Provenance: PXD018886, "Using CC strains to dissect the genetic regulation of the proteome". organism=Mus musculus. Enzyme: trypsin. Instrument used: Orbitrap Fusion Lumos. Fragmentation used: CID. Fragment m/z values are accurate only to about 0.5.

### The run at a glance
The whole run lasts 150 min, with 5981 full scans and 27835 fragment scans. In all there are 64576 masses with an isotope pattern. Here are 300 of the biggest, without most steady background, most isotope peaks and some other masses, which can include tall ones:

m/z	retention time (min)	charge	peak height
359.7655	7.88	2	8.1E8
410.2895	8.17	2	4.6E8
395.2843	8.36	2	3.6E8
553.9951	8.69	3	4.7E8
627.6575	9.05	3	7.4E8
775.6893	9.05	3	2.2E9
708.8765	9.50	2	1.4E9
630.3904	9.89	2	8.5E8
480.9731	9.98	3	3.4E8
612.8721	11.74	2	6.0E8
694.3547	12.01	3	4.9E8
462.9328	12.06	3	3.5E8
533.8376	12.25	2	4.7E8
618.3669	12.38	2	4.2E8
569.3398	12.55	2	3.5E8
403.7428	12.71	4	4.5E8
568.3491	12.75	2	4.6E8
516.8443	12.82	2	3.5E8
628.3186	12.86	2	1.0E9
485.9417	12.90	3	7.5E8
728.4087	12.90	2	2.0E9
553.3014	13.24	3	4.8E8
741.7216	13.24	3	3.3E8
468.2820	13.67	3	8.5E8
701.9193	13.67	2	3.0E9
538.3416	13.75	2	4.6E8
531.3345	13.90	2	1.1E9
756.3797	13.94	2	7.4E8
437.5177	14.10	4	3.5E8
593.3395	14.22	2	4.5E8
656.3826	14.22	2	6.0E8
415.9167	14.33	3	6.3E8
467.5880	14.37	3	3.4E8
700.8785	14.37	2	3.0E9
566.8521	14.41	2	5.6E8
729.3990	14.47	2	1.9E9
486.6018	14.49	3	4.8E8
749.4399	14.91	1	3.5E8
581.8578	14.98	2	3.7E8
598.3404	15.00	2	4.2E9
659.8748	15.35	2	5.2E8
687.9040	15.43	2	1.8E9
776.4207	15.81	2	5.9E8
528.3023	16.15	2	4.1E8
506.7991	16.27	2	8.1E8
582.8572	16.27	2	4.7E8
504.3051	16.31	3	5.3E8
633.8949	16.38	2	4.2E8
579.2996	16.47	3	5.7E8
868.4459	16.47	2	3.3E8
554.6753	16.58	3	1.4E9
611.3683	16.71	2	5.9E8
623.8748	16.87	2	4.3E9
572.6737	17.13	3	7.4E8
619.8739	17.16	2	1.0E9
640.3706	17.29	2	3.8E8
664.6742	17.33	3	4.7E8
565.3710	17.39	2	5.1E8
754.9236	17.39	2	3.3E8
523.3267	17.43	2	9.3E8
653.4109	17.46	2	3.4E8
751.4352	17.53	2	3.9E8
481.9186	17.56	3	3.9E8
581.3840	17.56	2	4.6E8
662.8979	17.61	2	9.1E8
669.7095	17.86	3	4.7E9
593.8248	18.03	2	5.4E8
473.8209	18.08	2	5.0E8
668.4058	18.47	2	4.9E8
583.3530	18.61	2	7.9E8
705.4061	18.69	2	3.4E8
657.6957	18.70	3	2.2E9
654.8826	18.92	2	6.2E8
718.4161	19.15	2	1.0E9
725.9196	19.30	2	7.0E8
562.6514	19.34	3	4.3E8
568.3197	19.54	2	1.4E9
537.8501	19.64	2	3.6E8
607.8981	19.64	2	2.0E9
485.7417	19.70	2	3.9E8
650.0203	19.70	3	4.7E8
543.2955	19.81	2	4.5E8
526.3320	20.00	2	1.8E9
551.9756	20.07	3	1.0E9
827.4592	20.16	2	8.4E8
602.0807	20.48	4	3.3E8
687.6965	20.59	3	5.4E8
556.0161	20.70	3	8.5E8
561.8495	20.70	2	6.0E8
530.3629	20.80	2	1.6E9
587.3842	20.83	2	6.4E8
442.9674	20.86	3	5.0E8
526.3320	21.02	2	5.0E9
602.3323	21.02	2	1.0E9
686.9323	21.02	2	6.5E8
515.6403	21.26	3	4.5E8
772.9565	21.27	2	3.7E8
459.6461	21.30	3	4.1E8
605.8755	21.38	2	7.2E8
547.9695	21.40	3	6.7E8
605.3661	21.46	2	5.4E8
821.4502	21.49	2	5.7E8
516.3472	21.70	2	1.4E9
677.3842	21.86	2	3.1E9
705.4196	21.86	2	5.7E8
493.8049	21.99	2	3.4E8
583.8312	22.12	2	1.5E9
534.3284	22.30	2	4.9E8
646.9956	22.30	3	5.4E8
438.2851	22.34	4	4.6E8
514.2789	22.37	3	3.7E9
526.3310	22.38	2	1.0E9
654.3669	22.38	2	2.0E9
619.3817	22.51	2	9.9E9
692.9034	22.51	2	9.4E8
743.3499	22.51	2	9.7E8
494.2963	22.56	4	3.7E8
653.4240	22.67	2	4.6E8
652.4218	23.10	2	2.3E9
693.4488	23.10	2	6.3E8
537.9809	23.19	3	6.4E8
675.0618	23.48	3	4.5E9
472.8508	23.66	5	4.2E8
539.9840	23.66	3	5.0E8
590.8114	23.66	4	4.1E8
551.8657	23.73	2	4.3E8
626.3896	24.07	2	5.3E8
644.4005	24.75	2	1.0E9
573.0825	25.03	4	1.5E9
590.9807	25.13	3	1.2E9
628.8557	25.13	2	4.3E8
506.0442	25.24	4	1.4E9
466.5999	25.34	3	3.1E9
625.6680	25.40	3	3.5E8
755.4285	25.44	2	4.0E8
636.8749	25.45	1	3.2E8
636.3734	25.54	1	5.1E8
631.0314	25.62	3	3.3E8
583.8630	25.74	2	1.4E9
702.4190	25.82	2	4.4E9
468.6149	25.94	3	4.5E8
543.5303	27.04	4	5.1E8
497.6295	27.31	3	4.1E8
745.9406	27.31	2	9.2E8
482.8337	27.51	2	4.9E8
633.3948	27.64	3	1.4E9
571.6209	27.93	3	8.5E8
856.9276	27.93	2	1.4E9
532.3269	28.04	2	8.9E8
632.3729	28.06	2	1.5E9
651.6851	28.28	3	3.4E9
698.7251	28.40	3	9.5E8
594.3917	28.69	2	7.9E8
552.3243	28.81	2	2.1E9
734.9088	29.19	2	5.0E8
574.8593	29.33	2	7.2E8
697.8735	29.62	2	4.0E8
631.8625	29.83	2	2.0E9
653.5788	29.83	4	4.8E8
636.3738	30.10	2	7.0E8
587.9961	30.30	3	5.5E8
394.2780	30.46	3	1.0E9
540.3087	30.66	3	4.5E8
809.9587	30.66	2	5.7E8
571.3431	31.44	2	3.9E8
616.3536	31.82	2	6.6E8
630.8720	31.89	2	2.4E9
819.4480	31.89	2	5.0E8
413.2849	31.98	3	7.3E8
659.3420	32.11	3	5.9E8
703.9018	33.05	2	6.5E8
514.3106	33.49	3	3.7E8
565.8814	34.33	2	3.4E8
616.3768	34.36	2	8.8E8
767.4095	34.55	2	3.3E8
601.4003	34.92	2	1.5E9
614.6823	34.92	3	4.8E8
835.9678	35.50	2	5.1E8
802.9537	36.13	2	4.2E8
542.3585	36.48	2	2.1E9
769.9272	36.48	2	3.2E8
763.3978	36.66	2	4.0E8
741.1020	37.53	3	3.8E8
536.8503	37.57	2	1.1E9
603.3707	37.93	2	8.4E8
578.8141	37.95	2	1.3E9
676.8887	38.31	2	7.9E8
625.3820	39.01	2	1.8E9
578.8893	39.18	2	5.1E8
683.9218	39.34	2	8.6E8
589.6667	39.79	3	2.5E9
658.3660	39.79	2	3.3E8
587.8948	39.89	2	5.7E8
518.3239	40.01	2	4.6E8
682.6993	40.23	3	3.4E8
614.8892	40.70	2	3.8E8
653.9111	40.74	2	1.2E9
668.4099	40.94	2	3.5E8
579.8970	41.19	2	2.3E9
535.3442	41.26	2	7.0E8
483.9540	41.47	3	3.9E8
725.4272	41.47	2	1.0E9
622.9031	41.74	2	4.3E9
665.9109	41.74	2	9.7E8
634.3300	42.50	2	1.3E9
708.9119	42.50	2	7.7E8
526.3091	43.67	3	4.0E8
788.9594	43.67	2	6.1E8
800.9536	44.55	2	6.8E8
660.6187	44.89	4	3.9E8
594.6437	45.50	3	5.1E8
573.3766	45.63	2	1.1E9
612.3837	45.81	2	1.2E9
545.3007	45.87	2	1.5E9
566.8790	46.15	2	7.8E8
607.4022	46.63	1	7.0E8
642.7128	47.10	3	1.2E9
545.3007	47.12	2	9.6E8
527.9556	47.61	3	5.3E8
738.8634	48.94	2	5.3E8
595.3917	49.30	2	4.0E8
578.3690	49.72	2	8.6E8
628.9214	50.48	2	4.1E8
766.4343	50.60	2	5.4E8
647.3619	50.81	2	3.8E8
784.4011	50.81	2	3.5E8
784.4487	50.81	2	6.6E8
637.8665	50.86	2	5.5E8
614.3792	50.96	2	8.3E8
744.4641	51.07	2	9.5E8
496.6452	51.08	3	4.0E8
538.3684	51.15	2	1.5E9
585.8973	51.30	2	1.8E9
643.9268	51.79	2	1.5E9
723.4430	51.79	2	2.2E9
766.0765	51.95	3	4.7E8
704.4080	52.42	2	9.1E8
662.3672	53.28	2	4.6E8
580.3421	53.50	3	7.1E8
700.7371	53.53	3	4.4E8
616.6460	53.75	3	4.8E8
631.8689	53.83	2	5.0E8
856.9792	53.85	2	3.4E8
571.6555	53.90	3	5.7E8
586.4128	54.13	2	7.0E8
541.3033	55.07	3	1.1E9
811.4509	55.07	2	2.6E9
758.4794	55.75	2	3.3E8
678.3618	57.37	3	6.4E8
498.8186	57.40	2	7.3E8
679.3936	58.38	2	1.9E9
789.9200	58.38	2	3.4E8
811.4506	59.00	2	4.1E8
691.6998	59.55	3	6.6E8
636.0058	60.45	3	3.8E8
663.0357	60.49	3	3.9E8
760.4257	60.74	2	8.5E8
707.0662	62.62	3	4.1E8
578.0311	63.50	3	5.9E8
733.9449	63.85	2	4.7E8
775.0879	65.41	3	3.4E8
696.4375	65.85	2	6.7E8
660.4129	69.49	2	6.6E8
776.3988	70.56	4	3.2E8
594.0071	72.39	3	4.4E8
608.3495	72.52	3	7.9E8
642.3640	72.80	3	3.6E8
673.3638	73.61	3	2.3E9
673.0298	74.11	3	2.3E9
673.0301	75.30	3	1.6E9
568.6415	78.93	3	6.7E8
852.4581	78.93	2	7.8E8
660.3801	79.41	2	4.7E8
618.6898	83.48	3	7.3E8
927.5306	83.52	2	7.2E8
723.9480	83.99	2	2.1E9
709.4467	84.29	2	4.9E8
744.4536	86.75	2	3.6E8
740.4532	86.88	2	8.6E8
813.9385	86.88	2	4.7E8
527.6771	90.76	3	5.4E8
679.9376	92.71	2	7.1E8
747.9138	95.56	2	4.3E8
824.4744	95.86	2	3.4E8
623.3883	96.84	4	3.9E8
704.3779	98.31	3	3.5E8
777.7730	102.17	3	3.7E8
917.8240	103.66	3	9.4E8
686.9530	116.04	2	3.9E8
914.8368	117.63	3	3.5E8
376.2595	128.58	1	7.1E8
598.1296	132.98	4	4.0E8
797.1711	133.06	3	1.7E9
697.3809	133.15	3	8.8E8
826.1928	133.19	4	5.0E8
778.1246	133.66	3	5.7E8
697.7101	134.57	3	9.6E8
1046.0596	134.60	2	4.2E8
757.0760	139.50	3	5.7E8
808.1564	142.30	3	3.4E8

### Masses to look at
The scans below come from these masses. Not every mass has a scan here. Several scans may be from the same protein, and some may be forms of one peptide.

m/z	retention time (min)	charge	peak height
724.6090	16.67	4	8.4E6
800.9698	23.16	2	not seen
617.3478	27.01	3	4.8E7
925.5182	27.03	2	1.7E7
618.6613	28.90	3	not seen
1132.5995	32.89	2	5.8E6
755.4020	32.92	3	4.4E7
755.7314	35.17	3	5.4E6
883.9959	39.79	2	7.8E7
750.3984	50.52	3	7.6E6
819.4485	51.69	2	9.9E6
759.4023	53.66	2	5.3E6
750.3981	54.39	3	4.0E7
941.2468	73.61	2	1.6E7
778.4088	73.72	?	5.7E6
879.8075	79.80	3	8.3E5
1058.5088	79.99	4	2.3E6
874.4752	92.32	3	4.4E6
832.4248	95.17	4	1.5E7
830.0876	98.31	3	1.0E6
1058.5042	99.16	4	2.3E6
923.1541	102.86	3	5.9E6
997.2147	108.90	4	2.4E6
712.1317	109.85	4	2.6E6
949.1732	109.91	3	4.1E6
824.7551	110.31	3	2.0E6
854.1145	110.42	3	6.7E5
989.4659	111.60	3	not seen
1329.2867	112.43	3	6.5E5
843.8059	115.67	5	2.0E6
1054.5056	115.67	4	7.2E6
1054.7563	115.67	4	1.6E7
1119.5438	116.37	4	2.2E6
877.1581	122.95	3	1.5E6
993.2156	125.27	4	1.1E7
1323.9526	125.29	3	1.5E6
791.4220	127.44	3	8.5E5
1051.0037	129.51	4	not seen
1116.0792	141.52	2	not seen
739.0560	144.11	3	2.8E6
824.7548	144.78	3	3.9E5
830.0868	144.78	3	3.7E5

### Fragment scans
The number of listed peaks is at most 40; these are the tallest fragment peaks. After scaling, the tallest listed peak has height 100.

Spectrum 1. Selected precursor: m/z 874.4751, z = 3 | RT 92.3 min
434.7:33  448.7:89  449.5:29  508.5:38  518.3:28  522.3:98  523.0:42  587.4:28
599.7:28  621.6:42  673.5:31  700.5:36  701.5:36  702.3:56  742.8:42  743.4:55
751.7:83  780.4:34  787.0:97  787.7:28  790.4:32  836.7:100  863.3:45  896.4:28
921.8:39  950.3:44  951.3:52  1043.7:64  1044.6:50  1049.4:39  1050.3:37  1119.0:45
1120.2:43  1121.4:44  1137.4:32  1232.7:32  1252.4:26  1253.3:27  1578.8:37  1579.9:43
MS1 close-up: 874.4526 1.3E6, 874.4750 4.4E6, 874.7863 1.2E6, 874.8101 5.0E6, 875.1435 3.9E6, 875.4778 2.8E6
Candidates: {"[+229.1629]-K[+229.1629]LPVFPTQDEEVMMLTER": "99%"}
Fragment assignments: 518.3 = y4 | 522.3 = b5^2 | 587.4 = b1 | 621.6 = b7^2 | 700.5 = b2 | 743.4 = b9^2 | 780.4 = y6 | 896.4 = b4 | 921.8 = b12^2 | 1043.7 = b5 | 1044.6 = b5 iso1 | 1137.4 = y9 | 1252.4 = y10 | 1578.8 = y13 | 1579.9 = y13 iso1

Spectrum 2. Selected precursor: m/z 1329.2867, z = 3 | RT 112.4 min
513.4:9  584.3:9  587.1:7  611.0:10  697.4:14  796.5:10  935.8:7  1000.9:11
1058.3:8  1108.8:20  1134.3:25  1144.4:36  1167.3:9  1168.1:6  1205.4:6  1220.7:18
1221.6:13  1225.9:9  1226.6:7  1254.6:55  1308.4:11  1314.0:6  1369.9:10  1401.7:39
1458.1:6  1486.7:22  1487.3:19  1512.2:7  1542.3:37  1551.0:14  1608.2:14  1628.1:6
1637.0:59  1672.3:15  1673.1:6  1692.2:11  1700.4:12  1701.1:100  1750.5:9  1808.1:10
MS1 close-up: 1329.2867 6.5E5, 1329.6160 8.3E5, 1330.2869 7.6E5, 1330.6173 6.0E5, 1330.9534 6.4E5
Candidates: {"NEEDVGAGDQGLM[+15.9949]FGYATDETEEC[+57.0215]MPLTIVLAHK[+229.1629]": "99%"}
Fragment assignments: 513.4 = y2 | 584.3 = y3 | 587.1 = b5 | 611.0 = y9^2 | 697.4 = y4 | 796.5 = y5 | 1000.9 = y15^2 | 1108.8 = y17^2 | 1144.4 = y18^2 | 1167.3 = b12-H2O or y30^3 | 1205.4 = y31^3 | 1220.7 = y9 | 1221.6 = y9 iso1 | 1225.9 = y19^2 | 1254.6 = y20^2 | 1458.1 = y23^2 | 1486.7 = y24^2 | 1608.2 = y26^2 | 1700.4 = y29^2

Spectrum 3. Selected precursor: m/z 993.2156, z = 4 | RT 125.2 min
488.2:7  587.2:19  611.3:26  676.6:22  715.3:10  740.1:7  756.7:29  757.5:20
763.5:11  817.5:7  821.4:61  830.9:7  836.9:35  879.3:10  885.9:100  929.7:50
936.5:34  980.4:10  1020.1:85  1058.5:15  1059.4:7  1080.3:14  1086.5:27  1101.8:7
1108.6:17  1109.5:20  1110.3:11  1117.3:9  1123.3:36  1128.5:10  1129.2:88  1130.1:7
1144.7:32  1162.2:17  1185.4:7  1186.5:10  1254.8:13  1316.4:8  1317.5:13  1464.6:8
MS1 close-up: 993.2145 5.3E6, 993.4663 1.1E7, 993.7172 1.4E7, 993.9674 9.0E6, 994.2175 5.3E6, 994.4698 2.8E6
Relative to scan 2, the neutral mass is about 16.00 Da lighter. The peaks in common include scan 2's b5, y9^2 and y17^2.
Candidates: {"NEEDVGAGDQGLMFGYATDETEEC[+57.0215]MPLTIVLAHK[+229.1629]": "90%"}
Fragment assignments: 488.2 = b4 | 587.2 = b5 | 611.3 = y9^2 | 676.6 = y10^2 | 715.3 = b7 | 756.7 = y11^2 | 817.5 = y19^3 | 821.4 = y12^2 | 885.9 = y21^3 or y13^2 | 1108.6 = y17^2 | 1185.4 = b12 | 1316.4 = b13

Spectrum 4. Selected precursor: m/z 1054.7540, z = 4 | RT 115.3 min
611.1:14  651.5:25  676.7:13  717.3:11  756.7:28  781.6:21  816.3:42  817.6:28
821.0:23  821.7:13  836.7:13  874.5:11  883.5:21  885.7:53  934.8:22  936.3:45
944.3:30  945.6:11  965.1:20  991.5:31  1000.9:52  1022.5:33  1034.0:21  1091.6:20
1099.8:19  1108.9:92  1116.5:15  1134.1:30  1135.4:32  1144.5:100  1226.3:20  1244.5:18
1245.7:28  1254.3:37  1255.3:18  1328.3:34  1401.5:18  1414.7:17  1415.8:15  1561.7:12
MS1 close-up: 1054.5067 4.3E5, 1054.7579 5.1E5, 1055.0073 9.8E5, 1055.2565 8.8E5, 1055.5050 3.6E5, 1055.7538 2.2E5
Candidates: {"[+229.1629]-NEEDVGAGDQGLM[+15.9949]FGYATDETEEC[+57.0215]MPLTIVLAHK[+229.1629] picked at isotope +1": "65%"}
Fragment assignments: 611.1 = y9^2 | 651.5 = b11^2 | 676.7 = y10^2 | 717.3 = b4 | 756.7 = y11^2 | 781.6 = b13^2 | 816.3 = b5 | 817.6 = y19^3 | 821.0 = y12^2 | 836.7 = y20^3 | 883.5 = b15^2 | 885.7 = y21^3 or y13^2 | 934.8 = y22^3 | 936.3 = y14^2 | 944.3 = b7 | 965.1 = b16^2 | 991.5 = y24^3 or b17-H2O^2 | 1000.9 = b17^2 | 1034.0 = y25^3 | 1099.8 = y17-H2O^2 or b19-H2O^2 | 1108.9 = y17^2 or b19^2 | 1116.5 = b9 | 1134.1 = y29^3 | 1144.5 = y18^2 | 1244.5 = b10 | 1254.3 = y20^2 | 1401.5 = y22^2 | 1414.7 = b12 | 1415.8 = b12 iso1 | 1561.7 = b13

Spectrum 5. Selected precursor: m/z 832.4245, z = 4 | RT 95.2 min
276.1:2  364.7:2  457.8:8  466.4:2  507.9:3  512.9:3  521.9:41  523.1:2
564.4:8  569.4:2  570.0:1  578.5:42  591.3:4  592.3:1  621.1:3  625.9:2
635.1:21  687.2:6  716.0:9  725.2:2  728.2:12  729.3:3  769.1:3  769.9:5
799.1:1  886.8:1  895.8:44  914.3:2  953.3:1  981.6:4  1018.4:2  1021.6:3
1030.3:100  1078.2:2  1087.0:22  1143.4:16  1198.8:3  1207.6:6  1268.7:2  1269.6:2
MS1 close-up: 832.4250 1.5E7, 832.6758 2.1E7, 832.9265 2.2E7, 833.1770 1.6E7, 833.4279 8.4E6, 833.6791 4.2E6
Candidates: {"[+229.1629]-VFDHWQILPGDPFDNSSRPSQVVAETR": "90%"}
Fragment assignments: 276.1 = y2 | 457.8 = b5^2 | 521.9 = b6^2 | 578.5 = b7^2 | 591.3 = b3 | 592.3 = b3 iso1 | 635.1 = b8^2 | 687.2 = y19^3 | 716.0 = y13^2 | 728.2 = b4 | 729.3 = b4 iso1 | 895.8 = y16^2 | 914.3 = b5 | 981.6 = y18^2 | 1030.3 = y19^2 | 1087.0 = y20^2 | 1143.4 = y21^2 | 1207.6 = y22^2 | 1268.7 = b8 | 1269.6 = b8 iso1

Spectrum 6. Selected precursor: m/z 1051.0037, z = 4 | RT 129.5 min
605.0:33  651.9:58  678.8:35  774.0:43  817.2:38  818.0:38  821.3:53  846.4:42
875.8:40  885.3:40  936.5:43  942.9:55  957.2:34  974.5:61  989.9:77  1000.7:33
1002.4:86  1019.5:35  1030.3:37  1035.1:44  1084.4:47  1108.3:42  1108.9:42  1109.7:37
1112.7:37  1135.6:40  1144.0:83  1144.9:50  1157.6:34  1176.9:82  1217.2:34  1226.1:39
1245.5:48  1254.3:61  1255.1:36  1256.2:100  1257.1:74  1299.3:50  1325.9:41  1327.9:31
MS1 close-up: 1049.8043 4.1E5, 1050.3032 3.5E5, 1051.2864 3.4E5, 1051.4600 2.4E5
Candidates: {"[+229.1629]-N[+0.9840]EEDVGAGDQGLMFGYATDETEEC[+57.0215]MPLTIVLAHK[+229.1629] picked at isotope +1": "60%", "[+229.1629]-NEEDVGAGDQ[+0.9840]GLMFGYATDETEEC[+57.0215]MPLTIVLAHK[+229.1629] picked at isotope +1": "5%"}
Fragment assignments (first sequence): 1002.4 = b8 | 1108.9 = y17^2 | 1109.7 = y28^3 | 1144.0 = y18^2 | 1245.5 = b10 | 1254.3 = y20^2 | 1327.9 = y21^2

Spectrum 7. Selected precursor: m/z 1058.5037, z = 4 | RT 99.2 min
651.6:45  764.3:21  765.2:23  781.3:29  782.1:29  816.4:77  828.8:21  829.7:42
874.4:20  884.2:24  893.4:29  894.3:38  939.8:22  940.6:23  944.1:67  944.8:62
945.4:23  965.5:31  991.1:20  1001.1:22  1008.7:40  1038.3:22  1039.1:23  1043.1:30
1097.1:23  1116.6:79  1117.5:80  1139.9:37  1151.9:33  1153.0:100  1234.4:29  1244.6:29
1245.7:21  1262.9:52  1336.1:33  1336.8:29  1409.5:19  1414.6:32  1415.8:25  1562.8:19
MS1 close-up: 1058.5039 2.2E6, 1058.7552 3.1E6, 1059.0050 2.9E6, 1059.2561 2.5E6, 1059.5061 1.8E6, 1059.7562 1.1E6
Candidates: {"[+229.1629]-NEEDVGAGDQGLM[+15.9949]FGYATDETEEC[+57.0215]M[+15.9949]PLTIVLAHK[+229.1629]": "90%"}
Fragment assignments: 816.4 = b5 | 893.4 = y13^2 | 939.8 = y22^3 | 944.1 = y14^2 | 1008.7 = y15^2 | 1116.6 = b9 or y17^2 | 1151.9 = y18^2 | 1244.6 = b10 | 1245.7 = b10 iso1 | 1336.1 = y21^2 | 1409.5 = y22^2 | 1414.6 = b12 | 1415.8 = b12 iso1

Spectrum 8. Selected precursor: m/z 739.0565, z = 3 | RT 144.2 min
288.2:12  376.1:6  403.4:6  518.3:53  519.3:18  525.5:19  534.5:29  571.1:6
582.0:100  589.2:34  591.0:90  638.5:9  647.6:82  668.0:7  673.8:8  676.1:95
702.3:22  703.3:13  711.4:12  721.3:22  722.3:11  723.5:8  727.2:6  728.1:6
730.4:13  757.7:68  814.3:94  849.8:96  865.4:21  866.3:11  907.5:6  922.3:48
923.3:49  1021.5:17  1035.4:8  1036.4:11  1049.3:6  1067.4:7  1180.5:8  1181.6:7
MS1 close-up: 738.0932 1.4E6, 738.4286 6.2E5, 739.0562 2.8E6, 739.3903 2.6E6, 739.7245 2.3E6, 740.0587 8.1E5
Candidates: {"[+229.1629]-MFTLEDTLLGYIADDLR": "99%"}
Fragment assignments: 288.2 = y2 | 518.3 = y9^2 or y4 | 571.1 = y5-H2O | 582.0 = b8-H2O^2 | 589.2 = y5 | 591.0 = b8^2 | 638.5 = b9-H2O^2 | 647.6 = b9^2 | 673.8 = y12-H2O^2 | 676.1 = b10^2 | 702.3 = y6 | 703.3 = y6 iso1 | 757.7 = b11^2 | 814.3 = b12^2 | 849.8 = b13^2 | 865.4 = y7 | 866.3 = y7 iso1 | 922.3 = y8 | 1021.5 = b16^2 | 1035.4 = y9 | 1049.3 = b7-H2O | 1067.4 = b7 | 1180.5 = b8

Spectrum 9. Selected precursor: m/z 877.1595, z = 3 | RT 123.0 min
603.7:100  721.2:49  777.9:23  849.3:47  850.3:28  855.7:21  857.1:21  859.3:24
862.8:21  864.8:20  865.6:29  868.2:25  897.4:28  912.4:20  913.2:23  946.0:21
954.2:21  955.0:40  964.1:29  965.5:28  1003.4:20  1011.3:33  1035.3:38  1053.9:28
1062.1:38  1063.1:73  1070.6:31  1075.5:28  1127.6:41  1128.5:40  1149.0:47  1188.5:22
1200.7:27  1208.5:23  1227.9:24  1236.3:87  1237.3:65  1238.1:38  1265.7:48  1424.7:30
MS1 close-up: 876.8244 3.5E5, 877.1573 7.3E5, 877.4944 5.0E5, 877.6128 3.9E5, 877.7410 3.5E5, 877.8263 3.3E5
Candidates: {"[+229.1629]-SQYLQFQLADMATK[+229.1629]LVASR picked at isotope +1": "55%"}
Fragment assignments: 603.7 = y9^2 | 721.2 = b4 | 777.9 = b11^2 | 849.3 = b5 | 850.3 = b5 iso1 | 955.0 = y15^2 | 1003.4 = y7 | 1011.3 = y16^2 | 1149.0 = b16^2 | 1188.5 = y9-NH3 | 1227.9 = b18^2

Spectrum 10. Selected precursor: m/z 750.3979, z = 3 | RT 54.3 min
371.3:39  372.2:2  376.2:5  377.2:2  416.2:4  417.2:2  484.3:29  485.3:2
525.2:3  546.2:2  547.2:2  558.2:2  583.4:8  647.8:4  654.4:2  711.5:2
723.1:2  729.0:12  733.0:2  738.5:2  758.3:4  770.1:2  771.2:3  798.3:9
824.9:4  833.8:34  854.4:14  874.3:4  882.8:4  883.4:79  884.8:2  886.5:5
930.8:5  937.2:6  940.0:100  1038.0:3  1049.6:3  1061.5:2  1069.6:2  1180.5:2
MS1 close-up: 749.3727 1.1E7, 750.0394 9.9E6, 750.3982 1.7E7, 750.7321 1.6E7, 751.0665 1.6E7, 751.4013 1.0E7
Candidates: {"[+229.1629]-TQVTVQYMQDN[+0.9840]GAVIPVR": "85%", "[+229.1629]-TQVTVQYMQ[+0.9840]DNGAVIPVR": "10%"}
Localization is not certain.
Fragment assignments (first sequence): 371.3 = y3 | 372.2 = y3 iso1 | 484.3 = y4 | 485.3 = y4 iso1 | 583.4 = y5 | 654.4 = y6 | 711.5 = y7 | 758.3 = b5 | 798.3 = b12^2 | 824.9 = b13-H2O^2 | 833.8 = b13^2 | 883.4 = b14^2 | 886.5 = b6 | 940.0 = b15^2 | 1038.0 = b17^2 | 1049.6 = b7 | 1069.6 = y10 | 1180.5 = b8

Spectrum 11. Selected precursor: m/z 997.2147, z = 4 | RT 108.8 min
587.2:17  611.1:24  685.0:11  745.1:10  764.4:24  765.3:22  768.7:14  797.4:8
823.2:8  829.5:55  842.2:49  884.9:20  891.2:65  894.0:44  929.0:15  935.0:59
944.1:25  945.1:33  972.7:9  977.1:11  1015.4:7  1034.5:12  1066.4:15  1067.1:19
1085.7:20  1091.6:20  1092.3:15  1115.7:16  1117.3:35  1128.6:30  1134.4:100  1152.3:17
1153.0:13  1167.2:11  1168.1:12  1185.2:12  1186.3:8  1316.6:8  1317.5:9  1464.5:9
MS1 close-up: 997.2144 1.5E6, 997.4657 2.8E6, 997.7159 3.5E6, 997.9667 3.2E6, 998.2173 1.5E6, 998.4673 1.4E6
Compared with scan 3, the neutral mass is about 16.00 Da heavier. Recurring here: scan 3's b5, b13 and y9^2. Moved by the same mass, divided by the ion's charge: that scan's y11^2 to 764.4, y19^3 to 823.2.
Candidates: {"NEEDVGAGDQGLMFGYATDETEEC[+57.0215]M[+15.9949]PLTIVLAHK[+229.1629]": "90%"}
Fragment assignments: 587.2 = b5 | 611.1 = y9^2 | 764.4 = y11^2 | 768.7 = y18^3 | 823.2 = y19^3 | 842.2 = y20^3 | 891.2 = y21^3 | 944.1 = y14^2 | 977.1 = b19-H2O^2 | 1015.4 = b10 | 1066.4 = y16^2 or y26-H2O^3 | 1152.3 = y18^2 | 1167.2 = y30^3 | 1316.6 = b13

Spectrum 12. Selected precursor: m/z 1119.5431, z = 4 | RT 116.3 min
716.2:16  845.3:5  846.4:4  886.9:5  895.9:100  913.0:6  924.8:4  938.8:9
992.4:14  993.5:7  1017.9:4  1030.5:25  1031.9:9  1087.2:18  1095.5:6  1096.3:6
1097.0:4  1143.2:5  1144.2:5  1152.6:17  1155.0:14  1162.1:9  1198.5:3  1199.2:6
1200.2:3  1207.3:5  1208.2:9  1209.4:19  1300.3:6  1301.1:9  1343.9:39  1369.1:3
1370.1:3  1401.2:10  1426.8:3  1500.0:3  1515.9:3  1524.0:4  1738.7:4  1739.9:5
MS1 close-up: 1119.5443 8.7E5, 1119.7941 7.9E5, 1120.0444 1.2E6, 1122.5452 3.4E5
Candidates: {"[+229.1629]-SNTGGQAFPQC[+57.0215]VFDHWQILPGDPFDNSSRPSQVVAETR picked at isotope +1": "55%", "[+229.1629]-SNTGGQAFPQC[+57.0215]VFDHWQILPGDPFDN[+0.9840]SSRPSQVVAETR": "15%", "[+229.1629]-SNTGGQAFPQC[+57.0215]VFDHWQILPGDPFDNSSRPSQ[+0.9840]VVAETR": "5%"}
Fragment assignments (first sequence): 716.2 = y13^2 | 845.3 = b7 | 895.9 = y16^2 | 913.0 = y24^3 | 938.8 = b15^2 | 992.4 = b8 | 993.5 = b8 iso1 | 1030.5 = y19^2 | 1031.9 = b16^2 | 1095.5 = b17^2 | 1143.2 = y21^2 | 1207.3 = y22^2 | 1300.3 = y23^2 | 1301.1 = b33^3 | 1500.0 = y26^2 | 1738.7 = b14 | 1739.9 = b14 iso1

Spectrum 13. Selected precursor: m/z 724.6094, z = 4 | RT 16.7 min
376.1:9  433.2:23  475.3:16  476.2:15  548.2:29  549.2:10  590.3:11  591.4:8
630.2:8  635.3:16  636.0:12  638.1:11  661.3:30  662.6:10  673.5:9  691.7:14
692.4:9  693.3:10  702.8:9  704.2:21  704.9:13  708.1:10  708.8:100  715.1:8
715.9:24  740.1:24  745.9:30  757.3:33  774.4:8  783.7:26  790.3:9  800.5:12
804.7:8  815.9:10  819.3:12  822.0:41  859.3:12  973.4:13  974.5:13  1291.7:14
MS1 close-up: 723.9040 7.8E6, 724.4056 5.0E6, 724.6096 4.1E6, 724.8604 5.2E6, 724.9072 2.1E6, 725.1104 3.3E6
Candidates: {"[+229.1629]-LQNGDLDHM[+15.9949]IPQHC[+57.0215]NSELDGK[+229.1629]": "99%"}
Fragment assignments: 376.1 = y1 | 433.2 = y2 | 548.2 = y3 | 549.2 = y3 iso1 | 630.2 = b14-NH3^3 | 635.3 = b9^2 | 661.3 = y4 | 691.7 = b10^2 | 702.8 = b16^3 | 708.8 = y10^2 | 757.3 = b5 or y11^2 | 790.3 = y5 | 804.7 = b12^2 | 822.0 = b19^3 | 859.3 = y6-H2O | 973.4 = y7-H2O | 974.5 = y7-NH3

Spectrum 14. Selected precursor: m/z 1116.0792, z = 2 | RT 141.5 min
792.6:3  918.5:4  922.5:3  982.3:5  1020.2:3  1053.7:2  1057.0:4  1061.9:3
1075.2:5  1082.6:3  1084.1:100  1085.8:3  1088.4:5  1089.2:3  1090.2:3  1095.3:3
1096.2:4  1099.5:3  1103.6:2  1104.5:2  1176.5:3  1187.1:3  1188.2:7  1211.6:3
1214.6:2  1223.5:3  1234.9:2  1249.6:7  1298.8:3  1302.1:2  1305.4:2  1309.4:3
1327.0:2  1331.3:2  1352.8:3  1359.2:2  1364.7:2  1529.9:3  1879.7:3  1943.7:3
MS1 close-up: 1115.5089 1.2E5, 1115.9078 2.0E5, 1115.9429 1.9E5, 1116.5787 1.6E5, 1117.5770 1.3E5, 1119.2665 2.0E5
Candidates: {"[+229.1629]-M[+15.9949]FTLEDTLLGYIADDLR": "90%"}
Fragment assignments: 922.5 = y8 | 982.3 = b6 | 1249.6 = y11 | 1309.4 = b9 | 1364.7 = y12 | 1943.7 = b15

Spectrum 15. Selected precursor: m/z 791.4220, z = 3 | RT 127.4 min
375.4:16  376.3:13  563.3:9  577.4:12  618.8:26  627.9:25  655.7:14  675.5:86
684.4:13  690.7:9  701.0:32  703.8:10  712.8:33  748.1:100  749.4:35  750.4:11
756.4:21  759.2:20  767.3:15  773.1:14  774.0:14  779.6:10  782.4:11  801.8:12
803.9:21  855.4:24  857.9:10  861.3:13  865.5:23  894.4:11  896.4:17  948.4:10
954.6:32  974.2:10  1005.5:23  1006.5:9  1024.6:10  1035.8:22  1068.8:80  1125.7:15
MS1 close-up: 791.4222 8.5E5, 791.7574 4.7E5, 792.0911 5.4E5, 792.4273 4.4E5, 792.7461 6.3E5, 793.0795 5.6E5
Candidates: {"[+229.1629]-ELPVEVQETLGSIPDDFVR": "90%"}
Fragment assignments: 618.8 = b9-H2O^2 | 627.9 = b9^2 | 684.4 = b10^2 | 703.8 = b11-H2O^2 | 712.8 = b11^2 | 748.1 = y6 | 756.4 = b12^2 | 803.9 = b13-H2O^2 | 861.3 = y7 | 896.4 = b6 | 948.4 = y8 | 1005.5 = y9 | 1024.6 = b7

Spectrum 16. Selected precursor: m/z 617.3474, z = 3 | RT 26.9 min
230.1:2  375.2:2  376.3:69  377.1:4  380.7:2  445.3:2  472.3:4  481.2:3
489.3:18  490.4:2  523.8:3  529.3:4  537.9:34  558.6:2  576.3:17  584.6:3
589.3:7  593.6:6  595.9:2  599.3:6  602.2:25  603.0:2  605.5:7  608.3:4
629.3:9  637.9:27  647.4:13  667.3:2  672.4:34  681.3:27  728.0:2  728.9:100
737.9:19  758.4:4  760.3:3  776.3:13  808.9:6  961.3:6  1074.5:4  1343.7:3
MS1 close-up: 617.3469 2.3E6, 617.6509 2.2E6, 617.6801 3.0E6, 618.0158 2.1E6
Candidates: {"[+229.1629]-VASSDASNIEASIK[+229.1629]": "99%"}
Fragment assignments: 376.3 = y1 | 377.1 = y1 iso1 | 380.7 = b6^2 | 481.2 = b8^2 | 489.3 = y2 | 490.4 = y2 iso1 | 537.9 = b9^2 | 576.3 = y3 | 602.2 = b10^2 | 637.9 = b11^2 | 647.4 = y4 | 672.4 = b12-H2O^2 | 681.3 = b12^2 | 728.9 = b13-H2O^2 | 737.9 = b13^2 | 758.4 = y5-H2O | 760.3 = b6 | 776.3 = y5 | 961.3 = b8 | 1074.5 = b9

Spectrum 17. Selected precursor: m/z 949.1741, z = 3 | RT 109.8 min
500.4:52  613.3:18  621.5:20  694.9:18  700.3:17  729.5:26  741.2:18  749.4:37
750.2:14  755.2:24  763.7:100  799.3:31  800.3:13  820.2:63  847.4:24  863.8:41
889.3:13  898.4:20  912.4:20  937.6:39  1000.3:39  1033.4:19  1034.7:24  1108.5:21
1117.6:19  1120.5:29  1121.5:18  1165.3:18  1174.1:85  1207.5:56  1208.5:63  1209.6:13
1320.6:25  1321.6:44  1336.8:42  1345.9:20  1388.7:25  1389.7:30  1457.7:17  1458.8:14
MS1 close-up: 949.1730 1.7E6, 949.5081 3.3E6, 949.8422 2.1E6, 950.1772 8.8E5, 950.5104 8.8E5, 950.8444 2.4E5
Candidates: {"[+229.1629]-GLQTAVLTNNFHLSSGESFLPLDR": "90%"}
Fragment assignments: 500.4 = y4 or a3 | 613.3 = y5 | 621.5 = b10^2 | 694.9 = b11^2 | 700.3 = b5 | 729.5 = y13^2 | 763.7 = b12^2 | 799.3 = b6 | 800.3 = b6 iso1 | 820.2 = b13^2 | 847.4 = y7 | 863.8 = b14^2 | 898.4 = b15-NH3^2 or b15-H2O^2 | 912.4 = b7 | 1000.3 = b17^2 | 1033.4 = y9 | 1120.5 = y10 | 1121.5 = y10 iso1 | 1207.5 = y11 | 1320.6 = y12 | 1388.7 = b11 | 1457.7 = y13 | 1458.8 = y13 iso1

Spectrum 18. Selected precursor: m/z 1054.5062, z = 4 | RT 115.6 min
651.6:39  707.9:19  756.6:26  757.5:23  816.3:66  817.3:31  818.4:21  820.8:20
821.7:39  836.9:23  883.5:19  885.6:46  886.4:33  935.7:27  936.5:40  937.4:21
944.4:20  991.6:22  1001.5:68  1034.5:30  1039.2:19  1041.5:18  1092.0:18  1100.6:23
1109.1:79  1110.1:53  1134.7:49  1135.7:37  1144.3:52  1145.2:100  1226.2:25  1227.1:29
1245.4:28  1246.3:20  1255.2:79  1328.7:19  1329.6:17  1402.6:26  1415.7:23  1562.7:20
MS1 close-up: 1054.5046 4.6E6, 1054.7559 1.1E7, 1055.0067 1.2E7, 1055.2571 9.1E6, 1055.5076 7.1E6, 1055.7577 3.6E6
Candidates: {"[+229.1629]-NEEDVGAGDQGLM[+15.9949]FGYATDETEEC[+57.0215]MPLTIVLAHK[+229.1629]": "90%"}
Fragment assignments: 707.9 = b12^2 | 756.6 = y11^2 | 816.3 = b5 | 817.3 = b5 iso1 | 883.5 = b15^2 | 885.6 = y21^3 or y13^2 | 944.4 = b7 | 1001.5 = b8 | 1144.3 = y18^2

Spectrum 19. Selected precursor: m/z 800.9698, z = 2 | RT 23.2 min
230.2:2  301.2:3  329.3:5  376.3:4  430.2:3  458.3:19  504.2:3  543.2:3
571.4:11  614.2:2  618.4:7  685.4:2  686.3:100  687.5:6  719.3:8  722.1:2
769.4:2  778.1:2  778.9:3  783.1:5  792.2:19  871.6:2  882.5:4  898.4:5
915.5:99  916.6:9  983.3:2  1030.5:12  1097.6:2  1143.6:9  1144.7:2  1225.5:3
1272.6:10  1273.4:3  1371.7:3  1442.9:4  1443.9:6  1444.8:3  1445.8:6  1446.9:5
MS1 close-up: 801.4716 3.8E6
Candidates: {"[+229.1629]-VEIDPVTNQK[+229.1629]": "99%"}
Fragment assignments: 301.2 = a1 | 329.3 = b1 | 376.3 = y1 | 430.2 = a2 | 458.3 = b2 | 504.2 = y2 | 543.2 = a3 | 571.4 = b3 | 618.4 = y3 | 686.3 = b4 | 687.5 = b4 iso1 | 719.3 = y4 | 792.2 = precursor-H2O^2 | 882.5 = b6 | 898.4 = y6-NH3 | 915.5 = y6 | 916.6 = y6 iso1 | 983.3 = b7 | 1030.5 = y7 | 1097.6 = b8 | 1143.6 = y8 | 1144.7 = y8 iso1 | 1225.5 = b9 | 1272.6 = y9 | 1273.4 = y9 iso1

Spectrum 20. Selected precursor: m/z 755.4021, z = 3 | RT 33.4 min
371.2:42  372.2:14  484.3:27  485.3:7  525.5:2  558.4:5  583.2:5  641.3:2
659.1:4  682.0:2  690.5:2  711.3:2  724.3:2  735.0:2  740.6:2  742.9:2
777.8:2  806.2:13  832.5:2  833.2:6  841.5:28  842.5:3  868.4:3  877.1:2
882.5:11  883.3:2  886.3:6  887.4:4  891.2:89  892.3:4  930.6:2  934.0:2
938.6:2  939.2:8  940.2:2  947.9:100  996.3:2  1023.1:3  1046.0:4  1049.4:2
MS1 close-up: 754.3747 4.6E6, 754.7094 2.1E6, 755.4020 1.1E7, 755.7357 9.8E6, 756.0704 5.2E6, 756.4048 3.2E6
Compared with scan 10, the neutral mass is about 15.01 Da heavier. Recurring here: scan 10's b6, y3, y4, y5 and y7. Moved by the same mass, divided by the ion's charge: that scan's b12^2 to 806.2, b13^2 to 841.5, b14^2 to 891.2, b15^2 to 947.9.
Candidates: {"[+229.1629]-TQVTVQYM[+15.9949]QDNGAVIPVR": "99%"}
Fragment assignments: 371.2 = y3 | 372.2 = y3 iso1 | 484.3 = y4 | 485.3 = y4 iso1 | 558.4 = b3 | 583.2 = y5 | 659.1 = b4 | 711.3 = y7 | 806.2 = b12^2 | 832.5 = b13-H2O^2 | 841.5 = b13^2 | 868.4 = b6-H2O | 886.3 = b6 | 891.2 = b14^2 | 947.9 = b15^2

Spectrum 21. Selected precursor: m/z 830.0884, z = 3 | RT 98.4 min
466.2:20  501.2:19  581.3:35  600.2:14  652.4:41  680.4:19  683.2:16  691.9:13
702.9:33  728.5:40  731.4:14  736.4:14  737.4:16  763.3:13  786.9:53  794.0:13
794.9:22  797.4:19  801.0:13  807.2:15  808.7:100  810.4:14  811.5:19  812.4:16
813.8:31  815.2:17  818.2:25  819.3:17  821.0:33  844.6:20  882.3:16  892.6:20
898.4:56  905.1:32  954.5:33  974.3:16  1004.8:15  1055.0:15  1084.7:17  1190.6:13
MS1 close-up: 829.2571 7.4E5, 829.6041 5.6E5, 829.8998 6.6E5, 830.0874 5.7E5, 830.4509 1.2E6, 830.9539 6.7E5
Candidates: {"[+229.1629]-TGMVLLC[+57.0215]GEITSVAM[+15.9949]VDYQR": "90%"}
Fragment assignments: 466.2 = y3 | 501.2 = b3-H2O | 581.3 = y4 | 652.4 = b10^2 | 680.4 = y5 | 702.9 = b11^2 | 731.4 = b5 | 737.4 = b12-H2O^2 | 786.9 = b13-H2O^2 | 810.4 = y6-NH3 | 844.6 = b6 | 898.4 = y7 | 905.1 = b15^2 | 954.5 = b16^2 | 1084.7 = y9 or b18-H2O^2 | 1190.6 = b9

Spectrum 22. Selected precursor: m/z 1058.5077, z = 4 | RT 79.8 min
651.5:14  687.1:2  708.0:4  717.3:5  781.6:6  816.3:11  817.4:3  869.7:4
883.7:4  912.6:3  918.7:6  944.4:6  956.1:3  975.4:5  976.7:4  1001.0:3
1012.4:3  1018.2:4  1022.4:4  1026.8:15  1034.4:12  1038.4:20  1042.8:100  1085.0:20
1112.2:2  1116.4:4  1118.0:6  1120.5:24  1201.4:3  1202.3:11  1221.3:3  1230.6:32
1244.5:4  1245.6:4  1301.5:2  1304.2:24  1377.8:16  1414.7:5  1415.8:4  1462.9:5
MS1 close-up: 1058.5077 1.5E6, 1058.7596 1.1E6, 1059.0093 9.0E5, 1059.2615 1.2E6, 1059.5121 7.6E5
The same precursor as scan 7, but 19 min earlier. Shared peaks include that scan's b5, b10 and b12.
Candidates: {"[+229.1629]-NEEDVGAGDQGLM[+15.9949]FGYATDETEEC[+57.0215]M[+15.9949]PLTIVLAHK[+229.1629]": "90%"}
Fragment assignments: 651.5 = b11^2 | 717.3 = b4 | 816.3 = b5 | 817.4 = b5 iso1 | 944.4 = b7 | 1116.4 = b9 | 1120.5 = y28^3 | 1244.5 = b10 | 1245.6 = b10 iso1 | 1301.5 = b11 | 1414.7 = b12 | 1415.8 = b12 iso1

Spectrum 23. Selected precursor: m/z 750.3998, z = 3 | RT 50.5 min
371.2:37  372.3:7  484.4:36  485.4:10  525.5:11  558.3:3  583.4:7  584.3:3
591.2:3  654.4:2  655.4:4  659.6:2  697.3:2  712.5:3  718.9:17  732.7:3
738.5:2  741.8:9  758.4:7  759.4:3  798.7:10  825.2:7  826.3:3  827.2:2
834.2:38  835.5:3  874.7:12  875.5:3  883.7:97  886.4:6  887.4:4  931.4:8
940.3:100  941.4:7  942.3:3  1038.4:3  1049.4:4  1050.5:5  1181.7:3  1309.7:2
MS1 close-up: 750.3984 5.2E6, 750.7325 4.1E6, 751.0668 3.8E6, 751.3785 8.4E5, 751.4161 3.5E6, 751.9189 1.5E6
Same precursor as scan 10, but 4 min earlier. A modification may sit on another residue here, which would move the fragments between the two sites. Recurring here: scan 10's b5, b12^2, b13^2, b14^2, y3, y4, y5 and y6.
Candidates: {"[+229.1629]-TQVTVQ[+0.9840]YMQDNGAVIPVR": "65%", "[+229.1629]-TQVTVQYMQDN[+0.9840]GAVIPVR": "25%"}
Localization is not certain.
Fragment assignments (first sequence): 371.2 = y3 | 372.3 = y3 iso1 | 484.4 = y4 | 485.4 = y4 iso1 | 525.5 = y10-H2O^2 or b7^2 | 558.3 = b3 | 583.4 = y5 | 584.3 = y5 iso1 | 654.4 = y6 | 655.4 = b9^2 | 758.4 = b5 | 759.4 = b5 iso1 | 798.7 = b12^2 | 834.2 = b13^2 | 874.7 = b14-H2O^2 | 883.7 = b14^2 | 940.3 = y9 or b15^2 | 1050.5 = b7 | 1309.7 = b9

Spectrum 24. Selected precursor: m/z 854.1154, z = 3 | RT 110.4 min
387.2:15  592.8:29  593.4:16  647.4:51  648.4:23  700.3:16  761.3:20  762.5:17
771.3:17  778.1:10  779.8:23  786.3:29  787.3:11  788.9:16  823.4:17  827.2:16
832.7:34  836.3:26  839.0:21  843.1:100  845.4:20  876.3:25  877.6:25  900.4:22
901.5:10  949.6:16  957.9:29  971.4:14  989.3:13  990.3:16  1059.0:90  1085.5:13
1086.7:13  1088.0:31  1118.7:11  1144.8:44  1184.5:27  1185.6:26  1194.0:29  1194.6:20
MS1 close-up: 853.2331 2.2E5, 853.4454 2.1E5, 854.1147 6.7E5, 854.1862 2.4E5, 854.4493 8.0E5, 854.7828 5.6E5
Candidates: {"[+229.1629]-DELLAEANVMQQLDNPYIVR": "99%"}
Fragment assignments: 387.2 = y3 | 647.4 = y5 | 648.4 = y5 iso1 | 700.3 = b4 | 761.3 = y6 | 771.3 = b5 | 786.3 = b12^2 or y13-H2O^2 | 843.1 = b13^2 | 876.3 = y7 | 900.4 = b6 | 901.5 = b6 iso1 | 957.9 = b15^2 | 971.4 = b7 | 989.3 = y8 | 1085.5 = b8 | 1088.0 = b17^2 | 1184.5 = b9 | 1185.6 = b9 iso1

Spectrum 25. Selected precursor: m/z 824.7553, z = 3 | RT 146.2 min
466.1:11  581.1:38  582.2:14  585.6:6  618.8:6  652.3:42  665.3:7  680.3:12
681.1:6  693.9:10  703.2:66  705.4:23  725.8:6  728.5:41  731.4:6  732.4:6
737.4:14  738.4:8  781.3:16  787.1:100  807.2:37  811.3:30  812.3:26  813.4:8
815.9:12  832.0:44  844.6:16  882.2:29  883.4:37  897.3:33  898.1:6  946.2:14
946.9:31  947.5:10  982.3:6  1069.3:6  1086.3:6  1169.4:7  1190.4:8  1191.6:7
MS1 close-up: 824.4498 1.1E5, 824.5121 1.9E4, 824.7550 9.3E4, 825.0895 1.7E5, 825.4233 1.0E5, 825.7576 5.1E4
Compared with scan 21, this peptide measures about 16.00 Da lighter. Shared peaks include scan 21's b5, b9, b10^2, b11^2, y3, y4 and y5. Moved by the same mass, divided by the ion's charge: scan 21's b15^2 to 897.3, b16^2 to 946.9, y7 to 882.2.
Candidates: {"[+229.1629]-TGMVLLC[+57.0215]GEITSVAMVDYQR": "99%"}
Fragment assignments: 466.1 = y3 | 581.1 = y4 | 582.2 = y4 iso1 | 652.3 = b10^2 | 680.3 = y5 | 681.1 = y5 iso1 | 693.9 = b11-H2O^2 | 703.2 = b11^2 | 725.8 = y13-H2O^2 | 731.4 = b5 | 737.4 = b12-H2O^2 | 811.3 = y6 | 882.2 = y7 | 897.3 = b15^2 | 946.9 = b16^2 | 1169.4 = y10 | 1190.4 = b9 | 1191.6 = b9 iso1

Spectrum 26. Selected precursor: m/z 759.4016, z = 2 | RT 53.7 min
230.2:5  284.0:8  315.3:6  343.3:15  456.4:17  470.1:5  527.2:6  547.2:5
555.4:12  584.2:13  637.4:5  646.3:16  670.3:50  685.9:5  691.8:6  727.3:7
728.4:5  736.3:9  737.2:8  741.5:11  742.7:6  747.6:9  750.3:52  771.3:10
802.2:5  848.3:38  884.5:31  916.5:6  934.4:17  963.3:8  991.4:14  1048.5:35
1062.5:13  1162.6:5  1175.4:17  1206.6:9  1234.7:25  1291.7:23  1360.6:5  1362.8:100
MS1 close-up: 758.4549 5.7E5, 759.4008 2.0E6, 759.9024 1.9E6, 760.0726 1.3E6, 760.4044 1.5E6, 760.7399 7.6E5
Candidates: {"[+229.1629]-IIVDTYGGWGAH": "99%"}
Fragment assignments: 284.0 = y3 | 315.3 = a1 | 343.3 = b1 | 456.4 = b2 | 470.1 = y4 | 527.2 = y5 | 555.4 = b3 | 584.2 = y6 | 670.3 = b4 | 750.3 = precursor-H2O^2 | 771.3 = b5 | 848.3 = y8 | 916.5 = b6-H2O | 934.4 = b6 | 963.3 = y9 | 991.4 = b7 | 1048.5 = b8 | 1062.5 = y10 | 1175.4 = y11 | 1206.6 = a9 | 1234.7 = b9 | 1291.7 = b10 | 1362.8 = b11

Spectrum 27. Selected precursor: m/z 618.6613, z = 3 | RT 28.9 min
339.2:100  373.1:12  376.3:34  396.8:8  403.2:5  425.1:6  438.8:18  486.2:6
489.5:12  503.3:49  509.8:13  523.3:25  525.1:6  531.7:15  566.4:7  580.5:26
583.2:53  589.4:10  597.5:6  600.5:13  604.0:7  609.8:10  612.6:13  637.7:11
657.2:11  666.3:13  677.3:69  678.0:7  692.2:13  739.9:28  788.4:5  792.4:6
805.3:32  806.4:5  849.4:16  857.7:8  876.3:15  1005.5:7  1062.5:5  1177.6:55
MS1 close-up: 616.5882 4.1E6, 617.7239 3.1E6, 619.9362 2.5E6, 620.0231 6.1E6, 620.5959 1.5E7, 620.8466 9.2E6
Candidates: {"[+229.1629]-TM[+15.9949]DVIAEGDPGFK[+229.1629]": "99%"}
Fragment assignments: 339.2 = y4^2 | 376.3 = y1 | 396.8 = y5^2 | 403.2 = b5^2 | 425.1 = y6^2 | 438.8 = b6^2 | 489.5 = y7^2 | 503.3 = b7^2 | 523.3 = y2 | 525.1 = y8^2 | 531.7 = b8^2 | 580.5 = y3 or b9-H2O^2 | 589.4 = b9^2 | 612.6 = precursor-H2O^3 | 637.7 = b10^2 | 657.2 = b11-H2O^2 | 666.3 = b11^2 | 677.3 = y4 | 692.2 = b4 | 739.9 = b12^2 | 792.4 = y5 | 805.3 = b5 | 806.4 = b5 iso1 | 849.4 = y6 | 876.3 = b6 | 1005.5 = b7 | 1062.5 = b8 | 1177.6 = b9

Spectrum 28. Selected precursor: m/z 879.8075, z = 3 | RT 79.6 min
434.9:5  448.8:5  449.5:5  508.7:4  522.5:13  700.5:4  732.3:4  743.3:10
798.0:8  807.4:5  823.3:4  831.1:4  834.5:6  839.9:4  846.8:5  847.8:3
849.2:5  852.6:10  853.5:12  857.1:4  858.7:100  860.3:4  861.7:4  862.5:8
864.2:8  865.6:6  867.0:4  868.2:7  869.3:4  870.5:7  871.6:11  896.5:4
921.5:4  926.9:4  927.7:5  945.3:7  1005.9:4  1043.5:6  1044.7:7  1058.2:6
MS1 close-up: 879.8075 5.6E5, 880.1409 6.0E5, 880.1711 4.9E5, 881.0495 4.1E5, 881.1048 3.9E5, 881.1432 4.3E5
Against scan 1, the neutral mass is about 16.00 Da heavier. The peaks in common include that scan's b2, b5^2 and b9^2.
Candidates: {"[+229.1629]-K[+229.1629]LPVFPTQDEEVM[+15.9949]MLTER": "50%", "[+229.1629]-K[+229.1629]LPVFPTQDEEVMM[+15.9949]LTER": "40%"}
Localization is not certain.
Fragment assignments (first sequence): 522.5 = b5^2 | 700.5 = b2 | 743.3 = b9^2 | 798.0 = y13^2 | 862.5 = y14-H2O^2 | 871.6 = y14^2

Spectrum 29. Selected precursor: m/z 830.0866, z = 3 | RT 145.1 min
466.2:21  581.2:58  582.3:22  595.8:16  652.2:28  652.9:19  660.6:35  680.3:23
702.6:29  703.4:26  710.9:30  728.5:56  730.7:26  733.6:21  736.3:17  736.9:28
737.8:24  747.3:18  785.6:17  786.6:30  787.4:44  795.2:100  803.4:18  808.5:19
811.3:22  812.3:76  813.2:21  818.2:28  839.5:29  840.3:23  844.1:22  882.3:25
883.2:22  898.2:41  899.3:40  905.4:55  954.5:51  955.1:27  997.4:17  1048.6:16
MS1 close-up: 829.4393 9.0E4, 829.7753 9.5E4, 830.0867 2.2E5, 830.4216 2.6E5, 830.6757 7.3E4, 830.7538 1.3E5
The same precursor as scan 21, but 47 min later. A modification may sit on another residue here, which would move the fragments between the two sites. Recurring here: that scan's b15^2, b16^2, y3, y4 and y5.
Candidates: {"[+229.1629]-TGM[+15.9949]VLLC[+57.0215]GEITSVAMVDYQR": "80%", "[+229.1629]-TGMVLLC[+57.0215]GEITSVAM[+15.9949]VDYQR": "5%"}
Localization is not certain.
Fragment assignments (first sequence): 466.2 = y3 | 581.2 = y4 | 582.3 = y4 iso1 | 660.6 = b10^2 | 680.3 = y5 | 710.9 = b11^2 | 747.3 = b5 | 811.3 = y6 | 839.5 = b14^2 | 882.3 = y7 | 905.4 = b15^2 | 954.5 = b16^2

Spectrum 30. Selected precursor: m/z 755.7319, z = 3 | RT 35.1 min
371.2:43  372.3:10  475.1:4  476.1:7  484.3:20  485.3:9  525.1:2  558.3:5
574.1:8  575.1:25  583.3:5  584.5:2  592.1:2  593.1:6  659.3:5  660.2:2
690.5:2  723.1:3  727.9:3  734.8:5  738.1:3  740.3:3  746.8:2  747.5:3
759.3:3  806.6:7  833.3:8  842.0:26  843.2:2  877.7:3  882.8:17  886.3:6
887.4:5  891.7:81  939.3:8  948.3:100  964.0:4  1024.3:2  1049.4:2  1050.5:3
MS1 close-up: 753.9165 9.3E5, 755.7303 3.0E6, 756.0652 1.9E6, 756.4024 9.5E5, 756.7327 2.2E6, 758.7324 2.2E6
Compared with scan 20, the neutral mass is about 0.99 Da heavier. Recurring here: scan 20's b3, b4, b13^2, b15^2, y3, y4 and y5.
Candidates: {"[+229.1629]-TQVTVQYM[+15.9949]QDN[+0.9840]GAVIPVR": "75%", "[+229.1629]-TQVTVQYM[+15.9949]Q[+0.9840]DNGAVIPVR": "10%"}
Localization is not certain.
Fragment assignments (first sequence): 371.2 = y3 | 372.3 = y3 iso1 | 484.3 = y4 | 558.3 = b3 | 583.3 = y5 | 659.3 = b4 | 660.2 = b4 iso1 | 690.5 = y12^2 | 740.3 = b5-H2O | 833.3 = b13-H2O^2 or b13-NH3^2 | 842.0 = b13^2 | 882.8 = b14-H2O^2 or b14-NH3^2 | 891.7 = b14^2 | 939.3 = b15-H2O^2 or b15-NH3^2 | 948.3 = b15^2

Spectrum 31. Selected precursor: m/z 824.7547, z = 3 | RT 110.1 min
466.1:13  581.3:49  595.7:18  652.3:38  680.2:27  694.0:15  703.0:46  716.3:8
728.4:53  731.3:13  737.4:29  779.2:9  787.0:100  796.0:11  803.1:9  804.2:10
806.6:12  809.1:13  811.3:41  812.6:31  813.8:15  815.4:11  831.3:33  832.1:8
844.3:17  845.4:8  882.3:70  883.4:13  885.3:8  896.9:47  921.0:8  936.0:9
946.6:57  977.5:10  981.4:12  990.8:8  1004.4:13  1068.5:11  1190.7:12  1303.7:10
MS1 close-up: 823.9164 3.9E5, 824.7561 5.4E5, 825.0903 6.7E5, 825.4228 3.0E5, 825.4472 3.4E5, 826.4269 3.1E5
Same precursor as scan 25, but 36 min earlier. Recurring here: that scan's b11^2, b15^2, b16^2, y3, y4, y5, y6 and y7.
Candidates: {"[+229.1629]-TGMVLLC[+57.0215]GEITSVAMVDYQR": "99%"}
Fragment assignments: 466.1 = y3 | 581.3 = y4 | 595.7 = b9^2 | 652.3 = b10^2 | 680.2 = y5 | 694.0 = b11-H2O^2 | 703.0 = b11^2 | 731.3 = b5 | 737.4 = b12-H2O^2 | 787.0 = b13-H2O^2 | 796.0 = b13^2 | 811.3 = y6 | 831.3 = b14^2 | 844.3 = b6 | 845.4 = b6 iso1 | 882.3 = y7 | 883.4 = y7 iso1 | 896.9 = b15^2 | 946.6 = b16^2 | 977.5 = y17^2 | 981.4 = y8 | 1004.4 = b7 | 1068.5 = y9 | 1190.7 = b9 | 1303.7 = b10

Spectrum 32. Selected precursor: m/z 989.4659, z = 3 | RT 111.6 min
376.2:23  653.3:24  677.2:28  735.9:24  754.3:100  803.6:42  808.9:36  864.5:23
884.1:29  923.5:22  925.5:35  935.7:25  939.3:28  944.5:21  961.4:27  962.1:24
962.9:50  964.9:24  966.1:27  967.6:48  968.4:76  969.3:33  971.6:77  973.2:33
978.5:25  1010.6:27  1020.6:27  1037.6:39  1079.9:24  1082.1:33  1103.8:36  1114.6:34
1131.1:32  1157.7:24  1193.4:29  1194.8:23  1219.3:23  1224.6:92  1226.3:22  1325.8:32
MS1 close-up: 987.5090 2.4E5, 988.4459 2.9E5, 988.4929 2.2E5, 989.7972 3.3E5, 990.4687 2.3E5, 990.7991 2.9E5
Candidates: unidentified

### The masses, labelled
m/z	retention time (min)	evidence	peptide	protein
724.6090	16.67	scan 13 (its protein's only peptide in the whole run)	[+229.1629]-LQNGDLDHM[+15.9949]IPQHC[+57.0215]NSELDGK[+229.1629]	Slc39a14 (rests on one peptide)
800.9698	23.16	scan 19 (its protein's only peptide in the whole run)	[+229.1629]-VEIDPVTNQK[+229.1629]	Mapkap1 (rests on one peptide)
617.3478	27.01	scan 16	[+229.1629]-VASSDASNIEASIK[+229.1629]	Acad10
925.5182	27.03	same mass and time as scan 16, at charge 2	[+229.1629]-VASSDASNIEASIK[+229.1629]	Acad10
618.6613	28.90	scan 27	[+229.1629]-TM[+15.9949]DVIAEGDPGFK[+229.1629]	Fam114a2
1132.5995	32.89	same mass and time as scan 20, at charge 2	[+229.1629]-TQVTVQYM[+15.9949]QDNGAVIPVR	Mat1a
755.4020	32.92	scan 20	[+229.1629]-TQVTVQYM[+15.9949]QDNGAVIPVR	Mat1a
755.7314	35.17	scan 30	[+229.1629]-TQVTVQYM[+15.9949]QDN[+0.9840]GAVIPVR (site uncertain)	Mat1a
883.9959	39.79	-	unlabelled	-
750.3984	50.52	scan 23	[+229.1629]-TQVTVQ[+0.9840]YMQDNGAVIPVR (site uncertain)	Mat1a
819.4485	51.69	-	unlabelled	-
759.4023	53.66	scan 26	[+229.1629]-IIVDTYGGWGAH	Mat1a (or a close relative)
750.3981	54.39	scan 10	[+229.1629]-TQVTVQYMQDN[+0.9840]GAVIPVR (site uncertain)	Mat1a
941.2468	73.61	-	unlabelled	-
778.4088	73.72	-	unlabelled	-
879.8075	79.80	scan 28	[+229.1629]-K[+229.1629]LPVFPTQDEEVM[+15.9949]MLTER (site uncertain)	Ddx47
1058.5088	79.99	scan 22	[+229.1629]-NEEDVGAGDQGLM[+15.9949]FGYATDETEEC[+57.0215]M[+15.9949]PLTIVLAHK[+229.1629]	Mat1a
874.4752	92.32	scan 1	[+229.1629]-K[+229.1629]LPVFPTQDEEVMMLTER	Ddx47
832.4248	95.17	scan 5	[+229.1629]-VFDHWQILPGDPFDNSSRPSQVVAETR	Eef2
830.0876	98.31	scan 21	[+229.1629]-TGMVLLC[+57.0215]GEITSVAM[+15.9949]VDYQR	Mat1a
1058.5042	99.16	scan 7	[+229.1629]-NEEDVGAGDQGLM[+15.9949]FGYATDETEEC[+57.0215]M[+15.9949]PLTIVLAHK[+229.1629]	Mat1a
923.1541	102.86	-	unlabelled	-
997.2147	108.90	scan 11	NEEDVGAGDQGLMFGYATDETEEC[+57.0215]M[+15.9949]PLTIVLAHK[+229.1629]	Mat1a
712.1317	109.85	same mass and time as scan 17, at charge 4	[+229.1629]-GLQTAVLTNNFHLSSGESFLPLDR	Acad10
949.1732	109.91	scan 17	[+229.1629]-GLQTAVLTNNFHLSSGESFLPLDR	Acad10
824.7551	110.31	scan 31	[+229.1629]-TGMVLLC[+57.0215]GEITSVAMVDYQR	Mat1a
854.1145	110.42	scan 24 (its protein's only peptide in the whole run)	[+229.1629]-DELLAEANVMQQLDNPYIVR	Syk (rests on one peptide)
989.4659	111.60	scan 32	unlabelled	-
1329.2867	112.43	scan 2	NEEDVGAGDQGLM[+15.9949]FGYATDETEEC[+57.0215]MPLTIVLAHK[+229.1629]	Mat1a
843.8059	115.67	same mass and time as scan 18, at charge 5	[+229.1629]-NEEDVGAGDQGLM[+15.9949]FGYATDETEEC[+57.0215]MPLTIVLAHK[+229.1629]	Mat1a
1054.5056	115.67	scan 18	[+229.1629]-NEEDVGAGDQGLM[+15.9949]FGYATDETEEC[+57.0215]MPLTIVLAHK[+229.1629]	Mat1a
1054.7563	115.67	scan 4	[+229.1629]-NEEDVGAGDQGLM[+15.9949]FGYATDETEEC[+57.0215]MPLTIVLAHK[+229.1629] picked at isotope +1 (uncertain)	Mat1a, if the peptide is right
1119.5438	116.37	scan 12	[+229.1629]-SNTGGQAFPQC[+57.0215]VFDHWQILPGDPFDNSSRPSQVVAETR picked at isotope +1 (uncertain)	Eef2, if the peptide is right
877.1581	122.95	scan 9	[+229.1629]-SQYLQFQLADMATK[+229.1629]LVASR picked at isotope +1 (uncertain)	Acad8, if the peptide is right
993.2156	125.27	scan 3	NEEDVGAGDQGLMFGYATDETEEC[+57.0215]MPLTIVLAHK[+229.1629]	Mat1a
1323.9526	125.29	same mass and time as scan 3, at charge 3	NEEDVGAGDQGLMFGYATDETEEC[+57.0215]MPLTIVLAHK[+229.1629]	Mat1a
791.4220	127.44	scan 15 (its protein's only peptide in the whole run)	[+229.1629]-ELPVEVQETLGSIPDDFVR	Ern1 (rests on one peptide)
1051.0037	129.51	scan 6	[+229.1629]-N[+0.9840]EEDVGAGDQGLMFGYATDETEEC[+57.0215]MPLTIVLAHK[+229.1629] picked at isotope +1 (uncertain)	Mat1a, if the peptide is right
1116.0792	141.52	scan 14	[+229.1629]-M[+15.9949]FTLEDTLLGYIADDLR	Cd38
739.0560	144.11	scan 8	[+229.1629]-MFTLEDTLLGYIADDLR	Cd38
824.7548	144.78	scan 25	[+229.1629]-TGMVLLC[+57.0215]GEITSVAMVDYQR	Mat1a
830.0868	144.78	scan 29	[+229.1629]-TGM[+15.9949]VLLC[+57.0215]GEITSVAMVDYQR (site uncertain)	Mat1a

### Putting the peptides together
- Scans 2, 3, 7, 10, 11, 18, 20, 21, 22, 23, 25, 26, 29, 30 and 31: 4 peptides of S-adenosylmethionine synthase isoform type-1 (Mat1a, Q91X83). These scans cover residues 63-82, 127-160, 183-200 and 267-278 of its 396 residues. 1 of the peptides could also come from a close relative. Scans 4 and 6 may belong here too.
- Scans 16 and 17: 2 peptides of Acyl-CoA dehydrogenase family member 10 (Acad10, Q8K370). These scans cover residues 149-172 and 799-812 of its 1069 residues.